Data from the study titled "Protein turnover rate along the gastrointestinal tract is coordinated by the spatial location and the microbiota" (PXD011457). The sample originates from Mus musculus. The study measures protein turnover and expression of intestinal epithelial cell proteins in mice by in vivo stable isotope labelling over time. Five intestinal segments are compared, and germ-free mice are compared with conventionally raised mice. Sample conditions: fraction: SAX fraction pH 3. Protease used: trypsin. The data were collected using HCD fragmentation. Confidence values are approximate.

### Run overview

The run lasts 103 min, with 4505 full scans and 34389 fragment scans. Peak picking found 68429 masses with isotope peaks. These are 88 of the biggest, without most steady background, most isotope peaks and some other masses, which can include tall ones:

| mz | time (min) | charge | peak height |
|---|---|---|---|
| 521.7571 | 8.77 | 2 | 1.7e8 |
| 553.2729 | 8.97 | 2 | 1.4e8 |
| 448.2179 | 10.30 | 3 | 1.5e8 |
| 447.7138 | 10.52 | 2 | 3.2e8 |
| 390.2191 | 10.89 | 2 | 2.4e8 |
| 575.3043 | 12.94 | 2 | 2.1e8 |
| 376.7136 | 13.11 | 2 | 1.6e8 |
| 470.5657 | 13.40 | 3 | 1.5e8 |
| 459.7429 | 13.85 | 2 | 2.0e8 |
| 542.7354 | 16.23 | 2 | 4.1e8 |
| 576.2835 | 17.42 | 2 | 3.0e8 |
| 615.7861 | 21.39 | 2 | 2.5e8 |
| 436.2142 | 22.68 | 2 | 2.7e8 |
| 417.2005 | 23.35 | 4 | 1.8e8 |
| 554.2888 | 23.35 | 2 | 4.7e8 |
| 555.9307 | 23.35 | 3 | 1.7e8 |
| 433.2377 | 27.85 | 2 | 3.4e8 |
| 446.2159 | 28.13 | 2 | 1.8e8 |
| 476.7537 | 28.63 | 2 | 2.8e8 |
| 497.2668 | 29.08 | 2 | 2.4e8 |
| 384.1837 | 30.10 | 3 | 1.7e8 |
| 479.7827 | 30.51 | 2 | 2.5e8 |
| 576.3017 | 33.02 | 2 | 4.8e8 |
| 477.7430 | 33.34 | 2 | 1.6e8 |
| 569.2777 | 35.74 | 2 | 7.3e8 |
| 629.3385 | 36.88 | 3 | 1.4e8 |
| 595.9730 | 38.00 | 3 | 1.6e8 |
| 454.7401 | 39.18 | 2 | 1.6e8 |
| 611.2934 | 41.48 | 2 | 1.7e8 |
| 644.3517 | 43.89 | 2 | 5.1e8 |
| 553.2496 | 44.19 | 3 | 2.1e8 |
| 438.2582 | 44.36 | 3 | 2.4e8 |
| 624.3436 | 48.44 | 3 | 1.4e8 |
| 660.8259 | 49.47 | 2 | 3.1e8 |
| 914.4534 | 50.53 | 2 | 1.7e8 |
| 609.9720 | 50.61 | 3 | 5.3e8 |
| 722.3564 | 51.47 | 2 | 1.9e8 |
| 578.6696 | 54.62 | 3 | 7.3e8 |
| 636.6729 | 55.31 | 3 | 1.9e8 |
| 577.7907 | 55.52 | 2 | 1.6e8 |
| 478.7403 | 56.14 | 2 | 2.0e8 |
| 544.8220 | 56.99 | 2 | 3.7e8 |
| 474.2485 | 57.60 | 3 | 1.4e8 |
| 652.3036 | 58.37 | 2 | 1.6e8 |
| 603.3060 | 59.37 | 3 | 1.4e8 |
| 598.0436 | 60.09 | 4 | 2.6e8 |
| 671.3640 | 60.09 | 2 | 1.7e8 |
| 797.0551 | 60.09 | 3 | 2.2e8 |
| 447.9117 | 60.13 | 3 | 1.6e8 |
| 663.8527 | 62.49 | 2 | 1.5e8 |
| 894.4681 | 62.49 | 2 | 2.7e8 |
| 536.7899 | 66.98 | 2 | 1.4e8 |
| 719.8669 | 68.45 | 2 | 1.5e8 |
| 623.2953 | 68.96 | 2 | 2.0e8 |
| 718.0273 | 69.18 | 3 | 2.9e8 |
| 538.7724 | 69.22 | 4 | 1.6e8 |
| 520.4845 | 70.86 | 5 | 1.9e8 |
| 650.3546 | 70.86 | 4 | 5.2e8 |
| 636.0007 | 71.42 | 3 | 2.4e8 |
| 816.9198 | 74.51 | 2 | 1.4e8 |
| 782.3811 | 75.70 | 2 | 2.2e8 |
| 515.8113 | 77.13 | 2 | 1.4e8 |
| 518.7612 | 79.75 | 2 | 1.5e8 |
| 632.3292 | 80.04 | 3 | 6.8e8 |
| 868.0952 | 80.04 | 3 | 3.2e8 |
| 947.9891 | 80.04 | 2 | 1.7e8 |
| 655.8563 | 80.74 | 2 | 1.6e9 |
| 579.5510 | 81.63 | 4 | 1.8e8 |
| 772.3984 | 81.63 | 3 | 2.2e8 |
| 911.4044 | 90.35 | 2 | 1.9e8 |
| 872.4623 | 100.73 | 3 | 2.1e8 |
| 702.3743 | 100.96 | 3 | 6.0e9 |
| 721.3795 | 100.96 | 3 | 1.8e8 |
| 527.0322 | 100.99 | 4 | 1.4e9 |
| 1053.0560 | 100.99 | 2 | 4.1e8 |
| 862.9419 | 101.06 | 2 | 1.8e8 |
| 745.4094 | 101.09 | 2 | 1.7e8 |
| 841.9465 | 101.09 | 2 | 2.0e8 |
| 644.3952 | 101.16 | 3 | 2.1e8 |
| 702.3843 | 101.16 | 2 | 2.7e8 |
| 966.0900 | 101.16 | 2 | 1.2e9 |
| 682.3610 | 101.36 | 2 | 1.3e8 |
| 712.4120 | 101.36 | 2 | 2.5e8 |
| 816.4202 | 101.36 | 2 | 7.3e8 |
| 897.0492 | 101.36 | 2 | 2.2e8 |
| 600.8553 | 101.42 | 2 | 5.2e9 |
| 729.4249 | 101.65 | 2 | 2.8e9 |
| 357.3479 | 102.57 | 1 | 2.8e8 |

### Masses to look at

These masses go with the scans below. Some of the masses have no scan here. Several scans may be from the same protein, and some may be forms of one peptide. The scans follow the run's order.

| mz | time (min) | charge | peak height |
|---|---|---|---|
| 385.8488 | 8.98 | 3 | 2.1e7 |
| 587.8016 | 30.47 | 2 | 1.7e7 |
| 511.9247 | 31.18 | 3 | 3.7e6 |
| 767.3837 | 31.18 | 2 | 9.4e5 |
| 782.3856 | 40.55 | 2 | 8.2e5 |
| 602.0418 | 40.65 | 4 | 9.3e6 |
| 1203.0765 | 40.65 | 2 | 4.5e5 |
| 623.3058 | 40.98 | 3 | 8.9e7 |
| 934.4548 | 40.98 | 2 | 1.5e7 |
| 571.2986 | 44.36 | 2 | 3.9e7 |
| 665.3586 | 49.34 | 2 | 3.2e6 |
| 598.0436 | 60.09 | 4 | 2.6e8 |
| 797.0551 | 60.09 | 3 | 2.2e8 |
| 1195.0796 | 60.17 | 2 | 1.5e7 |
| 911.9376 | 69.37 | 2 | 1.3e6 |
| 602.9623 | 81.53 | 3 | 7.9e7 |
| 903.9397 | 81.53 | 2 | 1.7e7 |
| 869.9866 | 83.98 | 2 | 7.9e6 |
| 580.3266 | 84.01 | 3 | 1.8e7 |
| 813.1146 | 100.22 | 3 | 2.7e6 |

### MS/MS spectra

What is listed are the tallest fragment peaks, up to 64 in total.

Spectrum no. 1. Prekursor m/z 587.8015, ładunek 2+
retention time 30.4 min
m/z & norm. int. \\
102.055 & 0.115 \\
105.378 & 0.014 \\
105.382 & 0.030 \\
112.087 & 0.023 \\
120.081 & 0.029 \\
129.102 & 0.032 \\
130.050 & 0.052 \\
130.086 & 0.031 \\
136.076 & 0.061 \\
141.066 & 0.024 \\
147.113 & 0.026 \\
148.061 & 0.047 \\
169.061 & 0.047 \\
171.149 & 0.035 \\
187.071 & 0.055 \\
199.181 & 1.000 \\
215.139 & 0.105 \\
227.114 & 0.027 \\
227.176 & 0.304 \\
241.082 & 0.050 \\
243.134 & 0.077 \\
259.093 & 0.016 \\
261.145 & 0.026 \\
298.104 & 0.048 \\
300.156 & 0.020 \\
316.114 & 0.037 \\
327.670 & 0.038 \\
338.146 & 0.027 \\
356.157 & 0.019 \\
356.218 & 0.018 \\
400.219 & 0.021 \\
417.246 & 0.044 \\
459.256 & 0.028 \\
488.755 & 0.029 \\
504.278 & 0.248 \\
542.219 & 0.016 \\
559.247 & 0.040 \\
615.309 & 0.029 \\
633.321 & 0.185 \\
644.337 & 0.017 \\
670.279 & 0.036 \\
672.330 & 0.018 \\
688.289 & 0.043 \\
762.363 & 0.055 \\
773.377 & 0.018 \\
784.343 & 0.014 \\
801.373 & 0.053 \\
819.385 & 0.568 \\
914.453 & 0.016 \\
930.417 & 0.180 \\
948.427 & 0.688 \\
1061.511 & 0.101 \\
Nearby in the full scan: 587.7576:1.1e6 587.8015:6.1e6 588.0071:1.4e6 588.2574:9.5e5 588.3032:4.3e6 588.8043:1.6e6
Labelled peaks:
102.055: Imm-E
112.087: Imm-R-NH3
130.050: y1-H2O
148.061: y1
169.061: internal EG-H2O
187.071: internal EG
199.181: a2
227.176: b2
241.082: internal EE-H2O
243.134: y2-H2O
259.093: internal EE
261.145: y2
298.104: internal EGE-H2O
300.156: internal LEG
316.114: internal EGE
356.218: b3
400.219: y3-NH3
417.246: y3
504.278: y4
615.309: y5-H2O
633.321: y5
762.363: y6
801.373: y7-H2O
819.385: y7
914.453: b8
930.417: y8-H2O
948.427: y8
1061.511: y9
Candidates:
* LLEGEESRLE 99%
Protein: Keratin, type II cytoskeletal 8 (Krt8, P11679) (or a close relative)

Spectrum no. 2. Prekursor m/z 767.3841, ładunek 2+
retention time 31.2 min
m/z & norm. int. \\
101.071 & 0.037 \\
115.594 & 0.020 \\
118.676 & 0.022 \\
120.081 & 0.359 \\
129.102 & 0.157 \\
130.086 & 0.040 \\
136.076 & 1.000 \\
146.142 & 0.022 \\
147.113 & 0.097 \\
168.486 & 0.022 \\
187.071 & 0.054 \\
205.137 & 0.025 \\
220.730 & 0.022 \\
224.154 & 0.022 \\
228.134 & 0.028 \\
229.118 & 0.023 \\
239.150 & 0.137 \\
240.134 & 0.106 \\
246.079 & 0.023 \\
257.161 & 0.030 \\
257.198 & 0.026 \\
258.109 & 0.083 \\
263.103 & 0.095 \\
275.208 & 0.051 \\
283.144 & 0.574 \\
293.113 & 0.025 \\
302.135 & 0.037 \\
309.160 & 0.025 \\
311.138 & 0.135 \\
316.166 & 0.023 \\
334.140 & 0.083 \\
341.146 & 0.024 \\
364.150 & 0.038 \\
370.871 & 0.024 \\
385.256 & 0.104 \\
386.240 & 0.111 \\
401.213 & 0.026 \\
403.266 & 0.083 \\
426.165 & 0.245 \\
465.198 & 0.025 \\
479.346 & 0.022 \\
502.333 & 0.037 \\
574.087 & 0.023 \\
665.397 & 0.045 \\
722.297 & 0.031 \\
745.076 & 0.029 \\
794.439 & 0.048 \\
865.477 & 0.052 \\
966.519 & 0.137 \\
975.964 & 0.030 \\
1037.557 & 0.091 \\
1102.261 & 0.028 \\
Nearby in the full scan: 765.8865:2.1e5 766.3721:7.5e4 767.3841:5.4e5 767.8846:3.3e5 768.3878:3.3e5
Labelled peaks:
101.071: Imm-Q
120.081: Imm-F
129.102: y1-H2O
130.086: y1-NH3
136.076: Imm-Y
147.113: y1
187.071: internal DA
228.134: internal VQ
257.161: internal QK
257.198: y2-H2O
258.109: internal DAA
263.103: internal FD
275.208: y2
283.144: a2
293.113: internal EY
302.135: internal TAE
311.138: b2
334.140: internal FDA
364.150: internal AEY
385.256: y3-H2O
386.240: y3-NH3
403.266: y3
426.165: b3
465.198: internal TAEY
502.333: y4
665.397: y5
794.439: y6
865.477: y7
966.519: y8
1037.557: y9
Candidates:
* YFDAATAEYVQKK 99%
Protein: Fructose-1,6-bisphosphatase isozyme 2 (Fbp2, P70695)

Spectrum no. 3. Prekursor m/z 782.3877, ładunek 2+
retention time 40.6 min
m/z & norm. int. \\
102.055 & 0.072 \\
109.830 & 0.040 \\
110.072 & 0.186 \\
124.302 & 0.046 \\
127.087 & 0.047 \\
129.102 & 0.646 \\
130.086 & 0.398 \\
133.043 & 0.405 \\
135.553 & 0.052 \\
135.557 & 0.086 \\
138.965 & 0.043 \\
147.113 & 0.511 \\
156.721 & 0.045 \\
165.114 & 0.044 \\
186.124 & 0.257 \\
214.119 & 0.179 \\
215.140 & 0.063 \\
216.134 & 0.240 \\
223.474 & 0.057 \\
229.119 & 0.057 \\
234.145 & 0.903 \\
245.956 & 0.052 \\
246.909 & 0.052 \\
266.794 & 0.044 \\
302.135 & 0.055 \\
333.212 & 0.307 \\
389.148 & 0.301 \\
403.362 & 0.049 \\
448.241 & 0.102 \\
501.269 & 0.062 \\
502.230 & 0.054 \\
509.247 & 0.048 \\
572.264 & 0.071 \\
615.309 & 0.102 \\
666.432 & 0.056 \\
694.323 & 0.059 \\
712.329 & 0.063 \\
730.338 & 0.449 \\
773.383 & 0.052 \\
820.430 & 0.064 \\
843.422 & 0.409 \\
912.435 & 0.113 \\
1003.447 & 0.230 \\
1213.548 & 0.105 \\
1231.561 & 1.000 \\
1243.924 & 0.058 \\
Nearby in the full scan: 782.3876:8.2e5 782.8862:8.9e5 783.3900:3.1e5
Labelled peaks:
102.055: a1
129.102: y1-H2O
130.086: y1-NH3
133.043: Imm-C(cam)
147.113: y1
215.140: a2
216.134: y2-H2O
229.119: internal DL
234.145: y2
302.135: internal DVS
333.212: y3
389.148: internal DLC[Carbamidomethyl]
448.241: y4
502.230: b8++
615.309: b5
712.329: b6-H2O
730.338: b6
773.383: p-H2O++
843.422: b7
1003.447: b8
1213.548: b10-H2O
1231.561: b10
Candidates:
* EIRTDDLC[Carbamidomethyl]LDVSK 99%
Protein: Polypeptide N-acetylgalactosaminyltransferase 1 (Galnt1, O08912)

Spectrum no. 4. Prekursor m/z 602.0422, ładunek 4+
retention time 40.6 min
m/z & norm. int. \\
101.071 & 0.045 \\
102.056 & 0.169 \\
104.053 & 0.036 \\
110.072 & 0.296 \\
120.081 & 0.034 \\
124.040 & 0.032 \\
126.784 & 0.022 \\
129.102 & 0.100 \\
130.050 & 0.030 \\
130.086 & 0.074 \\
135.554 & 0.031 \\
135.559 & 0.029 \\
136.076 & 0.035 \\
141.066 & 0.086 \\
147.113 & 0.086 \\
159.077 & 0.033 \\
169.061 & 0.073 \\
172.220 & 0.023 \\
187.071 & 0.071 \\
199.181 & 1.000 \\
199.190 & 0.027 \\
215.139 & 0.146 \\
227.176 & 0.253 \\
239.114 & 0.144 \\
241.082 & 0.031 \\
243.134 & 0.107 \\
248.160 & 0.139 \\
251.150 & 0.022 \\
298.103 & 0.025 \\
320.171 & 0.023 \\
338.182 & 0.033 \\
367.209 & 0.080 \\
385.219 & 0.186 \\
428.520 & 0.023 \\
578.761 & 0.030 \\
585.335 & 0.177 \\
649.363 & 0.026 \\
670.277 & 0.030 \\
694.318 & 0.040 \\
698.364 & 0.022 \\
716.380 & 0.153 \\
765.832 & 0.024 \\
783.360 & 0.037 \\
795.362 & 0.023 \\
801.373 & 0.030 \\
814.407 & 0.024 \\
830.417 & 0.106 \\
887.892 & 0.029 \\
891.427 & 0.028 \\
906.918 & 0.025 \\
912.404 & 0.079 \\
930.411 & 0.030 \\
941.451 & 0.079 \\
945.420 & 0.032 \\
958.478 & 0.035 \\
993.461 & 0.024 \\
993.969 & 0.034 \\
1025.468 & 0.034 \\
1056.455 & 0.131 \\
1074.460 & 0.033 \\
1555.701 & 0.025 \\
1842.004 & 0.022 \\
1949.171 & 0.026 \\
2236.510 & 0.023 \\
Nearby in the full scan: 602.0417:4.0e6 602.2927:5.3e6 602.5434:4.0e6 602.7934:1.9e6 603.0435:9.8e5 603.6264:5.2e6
Labelled peaks:
101.071: Imm-Q
102.056: Imm-E
104.053: Imm-M
110.072: Imm-H
129.102: y1-H2O
130.086: y1-NH3
147.113: y1
159.077: internal EG-CO
169.061: internal EG-H2O
187.071: internal EG
199.181: a2
215.139: internal LE-CO
227.176: b2
239.114: internal HT
243.134: internal LE
248.160: y2
251.150: internal IH
320.171: internal SIH-H2O
338.182: internal SIH
367.209: y3-H2O
385.219: y3
585.335: y5
698.364: y6-H2O
716.380: y6
830.417: y7
941.451: y8-NH3
945.420: b17-H2O++
958.478: y8
1025.468: y18++
Candidates:
* LLEGEESRLESGM[Oxidation]QNMSIHTK 90%
Protein: Keratin, type II cytoskeletal 8 (Krt8, P11679) (or a close relative)

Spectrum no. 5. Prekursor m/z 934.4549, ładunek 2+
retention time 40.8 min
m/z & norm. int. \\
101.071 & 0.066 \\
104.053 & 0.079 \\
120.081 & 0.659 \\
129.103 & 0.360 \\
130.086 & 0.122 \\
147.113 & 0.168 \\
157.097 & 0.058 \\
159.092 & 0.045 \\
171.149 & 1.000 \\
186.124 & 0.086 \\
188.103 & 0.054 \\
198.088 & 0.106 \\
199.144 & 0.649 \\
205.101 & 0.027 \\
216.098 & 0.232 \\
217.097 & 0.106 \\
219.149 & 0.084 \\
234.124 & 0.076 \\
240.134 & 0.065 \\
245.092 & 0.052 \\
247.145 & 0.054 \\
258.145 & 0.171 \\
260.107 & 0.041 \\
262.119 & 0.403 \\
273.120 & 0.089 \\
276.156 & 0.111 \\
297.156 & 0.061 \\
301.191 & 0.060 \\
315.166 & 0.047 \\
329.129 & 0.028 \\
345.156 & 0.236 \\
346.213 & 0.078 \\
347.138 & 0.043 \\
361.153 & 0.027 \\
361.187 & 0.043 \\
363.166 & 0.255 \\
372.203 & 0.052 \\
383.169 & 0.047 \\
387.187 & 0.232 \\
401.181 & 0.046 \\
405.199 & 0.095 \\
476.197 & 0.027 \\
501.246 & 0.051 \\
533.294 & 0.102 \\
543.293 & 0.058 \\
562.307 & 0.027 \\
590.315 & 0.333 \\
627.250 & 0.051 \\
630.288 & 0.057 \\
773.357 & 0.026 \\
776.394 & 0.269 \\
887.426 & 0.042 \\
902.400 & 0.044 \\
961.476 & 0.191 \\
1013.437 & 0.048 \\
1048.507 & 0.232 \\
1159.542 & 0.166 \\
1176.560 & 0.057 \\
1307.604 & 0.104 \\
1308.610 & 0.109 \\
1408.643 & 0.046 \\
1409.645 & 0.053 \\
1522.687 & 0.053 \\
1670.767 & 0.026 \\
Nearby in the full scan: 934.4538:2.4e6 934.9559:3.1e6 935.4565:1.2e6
Labelled peaks:
101.071: Imm-Q
104.053: Imm-M
120.081: Imm-F
129.103: y1-H2O
130.086: y1-NH3
147.113: y1
159.092: Imm-W
171.149: a2
186.124: internal GK
188.103: internal NT-CO
198.088: internal NT-H2O
199.144: b2
216.098: internal NT
219.149: internal VF-CO
234.124: internal FN-CO
247.145: internal VF
258.145: y2-H2O
260.107: internal MQ
262.119: internal FN
273.120: internal QSG
276.156: y2
297.156: internal GKE-H2O
315.166: internal GKE
329.129: internal NTM-H2O
345.156: internal FNT-H2O
346.213: b3
347.138: internal NTM
361.153: internal TMQ
361.187: internal VFN
363.166: internal FNT
372.203: internal WGK
387.187: y3-H2O
401.181: internal QSGQ
405.199: y3
501.246: internal WGKE
533.294: y4
543.293: b5-H2O
590.315: y5
776.394: y6
887.426: y7-NH3
961.476: y8
1048.507: y9
1159.542: y10-NH3
1176.560: y10
1307.604: y11
1308.610: y11 M+1
1408.643: y12
1409.645: y12 M+1
1522.687: y13
Candidates:
* VVFNTMQSGQWGKEEK 99%
Protein: Galectin-4 (Lgals4, Q8K419)

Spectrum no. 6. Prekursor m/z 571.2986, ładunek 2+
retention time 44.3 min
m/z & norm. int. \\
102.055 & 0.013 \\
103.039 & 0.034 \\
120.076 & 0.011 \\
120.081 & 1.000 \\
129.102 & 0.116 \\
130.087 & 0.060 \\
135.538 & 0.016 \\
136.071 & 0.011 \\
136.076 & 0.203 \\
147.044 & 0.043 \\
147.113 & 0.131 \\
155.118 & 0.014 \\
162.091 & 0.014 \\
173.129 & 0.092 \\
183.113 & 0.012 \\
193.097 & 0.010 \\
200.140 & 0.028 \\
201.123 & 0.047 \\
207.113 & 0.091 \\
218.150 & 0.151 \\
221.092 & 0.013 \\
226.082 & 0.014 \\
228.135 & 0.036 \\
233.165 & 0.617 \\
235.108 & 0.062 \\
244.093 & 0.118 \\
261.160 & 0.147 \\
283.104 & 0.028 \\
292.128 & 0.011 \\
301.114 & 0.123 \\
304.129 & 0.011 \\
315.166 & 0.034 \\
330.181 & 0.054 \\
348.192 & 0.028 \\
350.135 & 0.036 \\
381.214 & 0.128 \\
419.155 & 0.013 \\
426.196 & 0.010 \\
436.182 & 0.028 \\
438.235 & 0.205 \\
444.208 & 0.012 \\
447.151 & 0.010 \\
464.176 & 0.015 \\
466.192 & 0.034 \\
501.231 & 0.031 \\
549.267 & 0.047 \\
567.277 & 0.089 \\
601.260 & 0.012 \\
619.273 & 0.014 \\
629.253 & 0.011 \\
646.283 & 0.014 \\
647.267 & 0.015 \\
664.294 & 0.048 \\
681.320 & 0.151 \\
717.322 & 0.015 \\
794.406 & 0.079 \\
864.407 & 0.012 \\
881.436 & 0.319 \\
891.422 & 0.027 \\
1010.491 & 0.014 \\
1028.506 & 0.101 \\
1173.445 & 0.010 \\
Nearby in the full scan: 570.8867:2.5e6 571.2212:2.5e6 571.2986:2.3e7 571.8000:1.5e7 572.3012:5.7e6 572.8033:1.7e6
Labelled peaks:
102.055: Imm-E
120.081: Imm-F
129.102: y1-H2O
130.087: y1-NH3
136.076: Imm-Y
147.113: y1
193.097: internal GY-CO
200.140: y2-H2O
201.123: y2-NH3
207.113: internal FS-CO
218.150: y2
221.092: internal GY
226.082: internal NE-H2O
228.135: internal LN
233.165: a2
235.108: internal FS
244.093: internal NE
261.160: b2
283.104: internal NEG-H2O
292.128: internal GYA
301.114: internal NEG
315.166: internal SLN
330.181: b3-H2O
348.192: b3
350.135: internal EGY
381.214: y3
438.235: y4
444.208: internal SLNE
464.176: internal NEGY
549.267: y5-H2O
567.277: y5
664.294: y6-NH3
681.320: y6
794.406: y7
864.407: y8-NH3
881.436: y8
1010.491: y9-H2O
1028.506: y9
Candidates:
* IFSLNEGYAK 99%
Protein: Fructose-1,6-bisphosphatase isozyme 2 (Fbp2, P70695)

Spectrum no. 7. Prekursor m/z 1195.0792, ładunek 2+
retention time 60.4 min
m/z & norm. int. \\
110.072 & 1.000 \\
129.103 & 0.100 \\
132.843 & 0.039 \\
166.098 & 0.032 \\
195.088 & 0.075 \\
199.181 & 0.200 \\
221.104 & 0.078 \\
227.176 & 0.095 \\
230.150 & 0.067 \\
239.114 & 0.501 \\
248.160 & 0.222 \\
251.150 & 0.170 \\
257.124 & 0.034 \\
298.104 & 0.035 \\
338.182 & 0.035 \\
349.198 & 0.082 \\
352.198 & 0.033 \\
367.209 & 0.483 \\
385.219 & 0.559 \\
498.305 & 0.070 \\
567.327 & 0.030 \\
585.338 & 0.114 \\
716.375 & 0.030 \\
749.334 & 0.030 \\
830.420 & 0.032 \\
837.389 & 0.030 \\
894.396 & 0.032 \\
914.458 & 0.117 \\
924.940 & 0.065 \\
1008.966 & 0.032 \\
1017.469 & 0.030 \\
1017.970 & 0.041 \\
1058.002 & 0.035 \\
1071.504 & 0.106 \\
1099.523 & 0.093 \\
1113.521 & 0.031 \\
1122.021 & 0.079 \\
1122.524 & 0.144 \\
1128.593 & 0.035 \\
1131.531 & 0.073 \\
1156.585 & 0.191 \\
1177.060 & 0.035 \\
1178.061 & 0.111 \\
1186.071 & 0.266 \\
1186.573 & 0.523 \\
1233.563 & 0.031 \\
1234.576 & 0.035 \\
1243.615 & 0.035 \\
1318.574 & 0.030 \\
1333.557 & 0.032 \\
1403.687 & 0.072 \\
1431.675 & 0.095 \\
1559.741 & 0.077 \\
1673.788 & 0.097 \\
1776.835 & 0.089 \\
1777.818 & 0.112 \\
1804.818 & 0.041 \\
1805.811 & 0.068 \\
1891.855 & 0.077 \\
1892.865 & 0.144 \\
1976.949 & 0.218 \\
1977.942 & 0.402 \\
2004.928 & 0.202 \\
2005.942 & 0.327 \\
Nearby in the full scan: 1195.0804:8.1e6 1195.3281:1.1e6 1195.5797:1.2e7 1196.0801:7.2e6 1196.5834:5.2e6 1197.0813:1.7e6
Relative to scan 4, the neutral mass is about 16.00 Da lighter. Shared peaks include scan 4's b2, y2, y3, y5, y6 and y7. Shifted by that mass, divided by the ion's charge: scan 4's y18++ to 1017.469.
Labelled peaks:
110.072: Imm-H
129.103: y1-H2O
199.181: a2
221.104: internal HT-H2O
227.176: b2
230.150: y2-H2O
239.114: internal HT
248.160: y2
251.150: internal IH
338.182: internal SIH
352.198: internal IHT
367.209: y3-H2O
385.219: y3
498.305: y4
567.327: y5-H2O
585.338: y5
716.375: y6
830.420: y7
837.389: b15++
894.396: b16-NH3++
914.458: b8
1008.966: y18-NH3++
1017.469: y18++
1017.970: y18++ M+1
1071.504: b19++
1113.521: b20-NH3++
1122.021: b20++
1122.524: b20++ M+1
1128.593: a10
1156.585: b10
1186.071: p-H2O++
1186.573: p-NH3++
1233.563: y11
1234.576: y11 M+1
1243.615: b11
1403.687: a13
1431.675: b13
1559.741: b14
1673.788: b15
1776.835: a16
1804.818: b16
1805.811: b16 M+1
1891.855: b17
1892.865: b17 M+1
1976.949: a18
1977.942: a18 M+1
2004.928: b18
2005.942: b18 M+1
Candidates:
* LLEGEESRLESGMQNMSIHTK 99%
Protein: Keratin, type II cytoskeletal 8 (Krt8, P11679) (or a close relative)

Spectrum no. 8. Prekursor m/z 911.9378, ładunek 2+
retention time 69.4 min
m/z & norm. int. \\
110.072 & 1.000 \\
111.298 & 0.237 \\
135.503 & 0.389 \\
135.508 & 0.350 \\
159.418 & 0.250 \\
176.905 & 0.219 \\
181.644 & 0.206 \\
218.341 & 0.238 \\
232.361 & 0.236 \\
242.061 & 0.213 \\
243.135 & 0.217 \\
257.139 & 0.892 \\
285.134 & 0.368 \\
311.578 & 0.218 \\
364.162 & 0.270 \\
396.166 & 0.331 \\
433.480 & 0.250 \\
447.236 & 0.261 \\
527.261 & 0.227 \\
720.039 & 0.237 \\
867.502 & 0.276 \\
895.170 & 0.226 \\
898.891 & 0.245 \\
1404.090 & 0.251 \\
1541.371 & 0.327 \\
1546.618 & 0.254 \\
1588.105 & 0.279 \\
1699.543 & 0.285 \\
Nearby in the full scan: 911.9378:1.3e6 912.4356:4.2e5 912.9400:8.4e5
Labelled peaks:
110.072: Imm-H
257.139: a2
285.134: b2
364.162: internal PEH
396.166: b3-H2O
447.236: y3
527.261: b4
Candidates:
* HFELVFM[Oxidation]VMPEHYK 30%
* HFELVFMVM[Oxidation]PEHYK 30%
* another sequence or form 40%
Protein: Galectin-4 (Lgals4, Q8K419) (or a close relative), if the peptide is right

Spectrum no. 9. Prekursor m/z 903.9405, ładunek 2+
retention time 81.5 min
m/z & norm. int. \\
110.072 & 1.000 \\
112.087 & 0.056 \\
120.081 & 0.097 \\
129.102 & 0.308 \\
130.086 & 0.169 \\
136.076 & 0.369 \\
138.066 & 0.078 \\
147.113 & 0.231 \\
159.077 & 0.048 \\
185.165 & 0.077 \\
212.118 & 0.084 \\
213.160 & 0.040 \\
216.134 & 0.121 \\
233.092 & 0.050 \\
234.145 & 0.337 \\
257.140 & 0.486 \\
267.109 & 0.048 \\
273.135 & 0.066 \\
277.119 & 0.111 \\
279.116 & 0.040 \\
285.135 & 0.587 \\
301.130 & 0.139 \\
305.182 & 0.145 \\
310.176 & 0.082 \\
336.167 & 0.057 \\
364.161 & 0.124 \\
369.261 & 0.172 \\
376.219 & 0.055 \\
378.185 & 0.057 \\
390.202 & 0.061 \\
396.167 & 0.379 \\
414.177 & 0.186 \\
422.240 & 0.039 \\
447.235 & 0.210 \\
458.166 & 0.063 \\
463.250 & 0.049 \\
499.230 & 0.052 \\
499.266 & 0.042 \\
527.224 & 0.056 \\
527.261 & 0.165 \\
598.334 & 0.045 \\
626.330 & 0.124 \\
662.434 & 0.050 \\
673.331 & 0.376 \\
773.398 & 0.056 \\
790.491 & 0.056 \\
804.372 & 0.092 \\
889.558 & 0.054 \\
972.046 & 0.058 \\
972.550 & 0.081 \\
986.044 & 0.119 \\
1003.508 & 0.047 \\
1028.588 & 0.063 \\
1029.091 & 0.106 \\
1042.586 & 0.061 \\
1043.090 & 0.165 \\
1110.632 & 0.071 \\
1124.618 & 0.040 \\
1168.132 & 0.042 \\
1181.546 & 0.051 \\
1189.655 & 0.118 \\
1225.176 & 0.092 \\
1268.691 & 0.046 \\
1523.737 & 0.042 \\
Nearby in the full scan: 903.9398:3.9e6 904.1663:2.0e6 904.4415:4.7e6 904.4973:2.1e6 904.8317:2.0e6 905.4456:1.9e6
Labelled peaks:
110.072: Imm-H
120.081: Imm-F
129.102: y1-H2O
130.086: y1-NH3
136.076: Imm-Y
147.113: y1
185.165: internal LV-CO
213.160: internal LV
257.140: a2
267.109: internal EH
273.135: internal HY-CO
277.119: internal FE
279.116: internal FM
285.135: b2
301.130: internal HY
310.176: y2
364.161: internal PEH
378.185: internal VFM
390.202: internal FEL
396.167: b3-H2O
414.177: b3
447.235: y3
499.266: a4
527.224: internal PEHY
527.261: b4
598.334: a5
626.330: b5
673.331: y5
773.398: b6
804.372: y6
1003.508: b8
1181.546: y9
Candidates:
* HFELVFMVMPEHYK 99%
Protein: Galectin-4 (Lgals4, Q8K419) (or a close relative)

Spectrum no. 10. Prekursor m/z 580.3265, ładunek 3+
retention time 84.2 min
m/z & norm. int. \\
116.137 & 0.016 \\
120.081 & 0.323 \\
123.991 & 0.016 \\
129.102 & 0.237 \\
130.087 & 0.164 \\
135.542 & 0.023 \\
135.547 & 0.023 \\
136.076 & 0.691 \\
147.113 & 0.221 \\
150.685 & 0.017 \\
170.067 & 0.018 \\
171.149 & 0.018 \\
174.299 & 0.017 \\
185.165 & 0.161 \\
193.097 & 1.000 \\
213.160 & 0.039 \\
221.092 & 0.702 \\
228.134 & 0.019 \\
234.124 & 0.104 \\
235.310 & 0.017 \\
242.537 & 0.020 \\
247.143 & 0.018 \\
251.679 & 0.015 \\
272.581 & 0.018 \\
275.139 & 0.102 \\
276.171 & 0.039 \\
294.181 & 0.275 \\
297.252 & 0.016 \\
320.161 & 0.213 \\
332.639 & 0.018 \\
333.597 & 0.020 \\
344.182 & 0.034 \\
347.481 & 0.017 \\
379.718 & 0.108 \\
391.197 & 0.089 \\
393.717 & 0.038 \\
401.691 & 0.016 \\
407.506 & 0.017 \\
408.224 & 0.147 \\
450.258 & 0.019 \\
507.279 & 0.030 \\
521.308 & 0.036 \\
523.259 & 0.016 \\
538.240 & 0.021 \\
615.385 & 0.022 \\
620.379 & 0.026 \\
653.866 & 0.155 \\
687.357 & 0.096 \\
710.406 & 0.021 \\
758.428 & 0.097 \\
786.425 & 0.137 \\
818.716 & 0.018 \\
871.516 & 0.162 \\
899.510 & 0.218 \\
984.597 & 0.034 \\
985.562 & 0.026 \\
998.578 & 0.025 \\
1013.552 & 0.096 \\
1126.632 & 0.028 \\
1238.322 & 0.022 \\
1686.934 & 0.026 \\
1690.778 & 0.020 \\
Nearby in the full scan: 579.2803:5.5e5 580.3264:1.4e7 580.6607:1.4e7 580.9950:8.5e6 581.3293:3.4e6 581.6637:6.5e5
Labelled peaks:
120.081: Imm-F
129.102: y1-H2O
130.087: y1-NH3
136.076: Imm-Y
147.113: y1
185.165: internal VL-CO
193.097: a2
213.160: internal VL
221.092: b2
228.134: internal IN
247.143: internal FV
276.171: y2-H2O
294.181: y2
320.161: b3
391.197: y3-NH3
408.224: y3
521.308: y4
620.379: y5
653.866: y11++
687.357: internal PTARNF
710.406: y12++
Candidates:
* GYVLPTARNFVINFK 99%
Protein: Galectin-4 (Lgals4, Q8K419)

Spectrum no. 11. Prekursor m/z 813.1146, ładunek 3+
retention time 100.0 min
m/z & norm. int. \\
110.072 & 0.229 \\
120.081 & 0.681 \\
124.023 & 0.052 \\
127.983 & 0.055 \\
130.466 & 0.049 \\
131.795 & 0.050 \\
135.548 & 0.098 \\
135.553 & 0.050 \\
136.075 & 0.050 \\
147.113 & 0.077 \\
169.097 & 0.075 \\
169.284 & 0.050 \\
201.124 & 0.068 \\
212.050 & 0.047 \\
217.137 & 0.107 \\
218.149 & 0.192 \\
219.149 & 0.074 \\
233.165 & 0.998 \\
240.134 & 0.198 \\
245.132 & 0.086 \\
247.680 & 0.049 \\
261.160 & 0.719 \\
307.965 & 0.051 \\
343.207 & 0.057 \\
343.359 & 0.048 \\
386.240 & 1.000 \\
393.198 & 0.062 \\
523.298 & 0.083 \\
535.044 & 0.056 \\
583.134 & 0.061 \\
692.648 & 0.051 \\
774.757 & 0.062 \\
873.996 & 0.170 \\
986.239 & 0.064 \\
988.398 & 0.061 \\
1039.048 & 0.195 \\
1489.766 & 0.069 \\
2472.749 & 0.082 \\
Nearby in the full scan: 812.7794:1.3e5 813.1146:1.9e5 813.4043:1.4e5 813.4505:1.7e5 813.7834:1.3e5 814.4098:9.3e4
Labelled peaks: none made
Candidates: unassigned

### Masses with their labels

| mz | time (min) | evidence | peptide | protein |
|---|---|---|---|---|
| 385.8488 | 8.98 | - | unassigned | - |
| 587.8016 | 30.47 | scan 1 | LLEGEESRLE | Krt8 (or a close relative) |
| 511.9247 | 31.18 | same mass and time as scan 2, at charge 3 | YFDAATAEYVQKK | Fbp2 |
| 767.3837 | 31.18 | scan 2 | YFDAATAEYVQKK | Fbp2 |
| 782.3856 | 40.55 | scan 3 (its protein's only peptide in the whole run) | EIRTDDLC[Carbamidomethyl]LDVSK | Galnt1 (rests on one peptide) |
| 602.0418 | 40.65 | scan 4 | LLEGEESRLESGM[Oxidation]QNMSIHTK | Krt8 (or a close relative) |
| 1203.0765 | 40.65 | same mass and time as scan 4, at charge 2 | LLEGEESRLESGM[Oxidation]QNMSIHTK | Krt8 (or a close relative) |
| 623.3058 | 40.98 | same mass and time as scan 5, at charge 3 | VVFNTMQSGQWGKEEK | Lgals4 |
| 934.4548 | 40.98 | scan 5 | VVFNTMQSGQWGKEEK | Lgals4 |
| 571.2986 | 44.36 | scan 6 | IFSLNEGYAK | Fbp2 |
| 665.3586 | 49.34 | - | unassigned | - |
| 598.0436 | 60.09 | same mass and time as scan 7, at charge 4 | LLEGEESRLESGMQNMSIHTK | Krt8 (or a close relative) |
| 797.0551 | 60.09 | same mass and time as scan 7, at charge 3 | LLEGEESRLESGMQNMSIHTK | Krt8 (or a close relative) |
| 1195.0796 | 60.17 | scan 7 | LLEGEESRLESGMQNMSIHTK | Krt8 (or a close relative) |
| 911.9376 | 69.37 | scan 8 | HFELVFM[Oxidation]VMPEHYK (only a guess) | Lgals4 (or a close relative), if the peptide is right |
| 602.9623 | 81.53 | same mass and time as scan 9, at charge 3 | HFELVFMVMPEHYK | Lgals4 (or a close relative) |
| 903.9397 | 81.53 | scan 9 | HFELVFMVMPEHYK | Lgals4 (or a close relative) |
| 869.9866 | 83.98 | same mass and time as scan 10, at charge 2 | GYVLPTARNFVINFK | Lgals4 |
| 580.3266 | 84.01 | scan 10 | GYVLPTARNFVINFK | Lgals4 |
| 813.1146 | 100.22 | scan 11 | unassigned | - |

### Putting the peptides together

- Scans 1, 4 and 7: 2 peptides of Keratin, type II cytoskeletal 8 (Krt8, P11679). These scans cover residues 400-420 of its 490 residues.
- Scans 2 and 6: 2 peptides of Fructose-1,6-bisphosphatase isozyme 2 (Fbp2, P70695). These scans cover residues 209-231 of its 339 residues.
- Scans 5, 9 and 10: 3 peptides of Galectin-4 (Lgals4, Q8K419). These scans cover residues 74-89, 100-113 and 216-230 of its 326 residues. 1 of the peptides could also come from a close relative. Scan 8 may belong here too.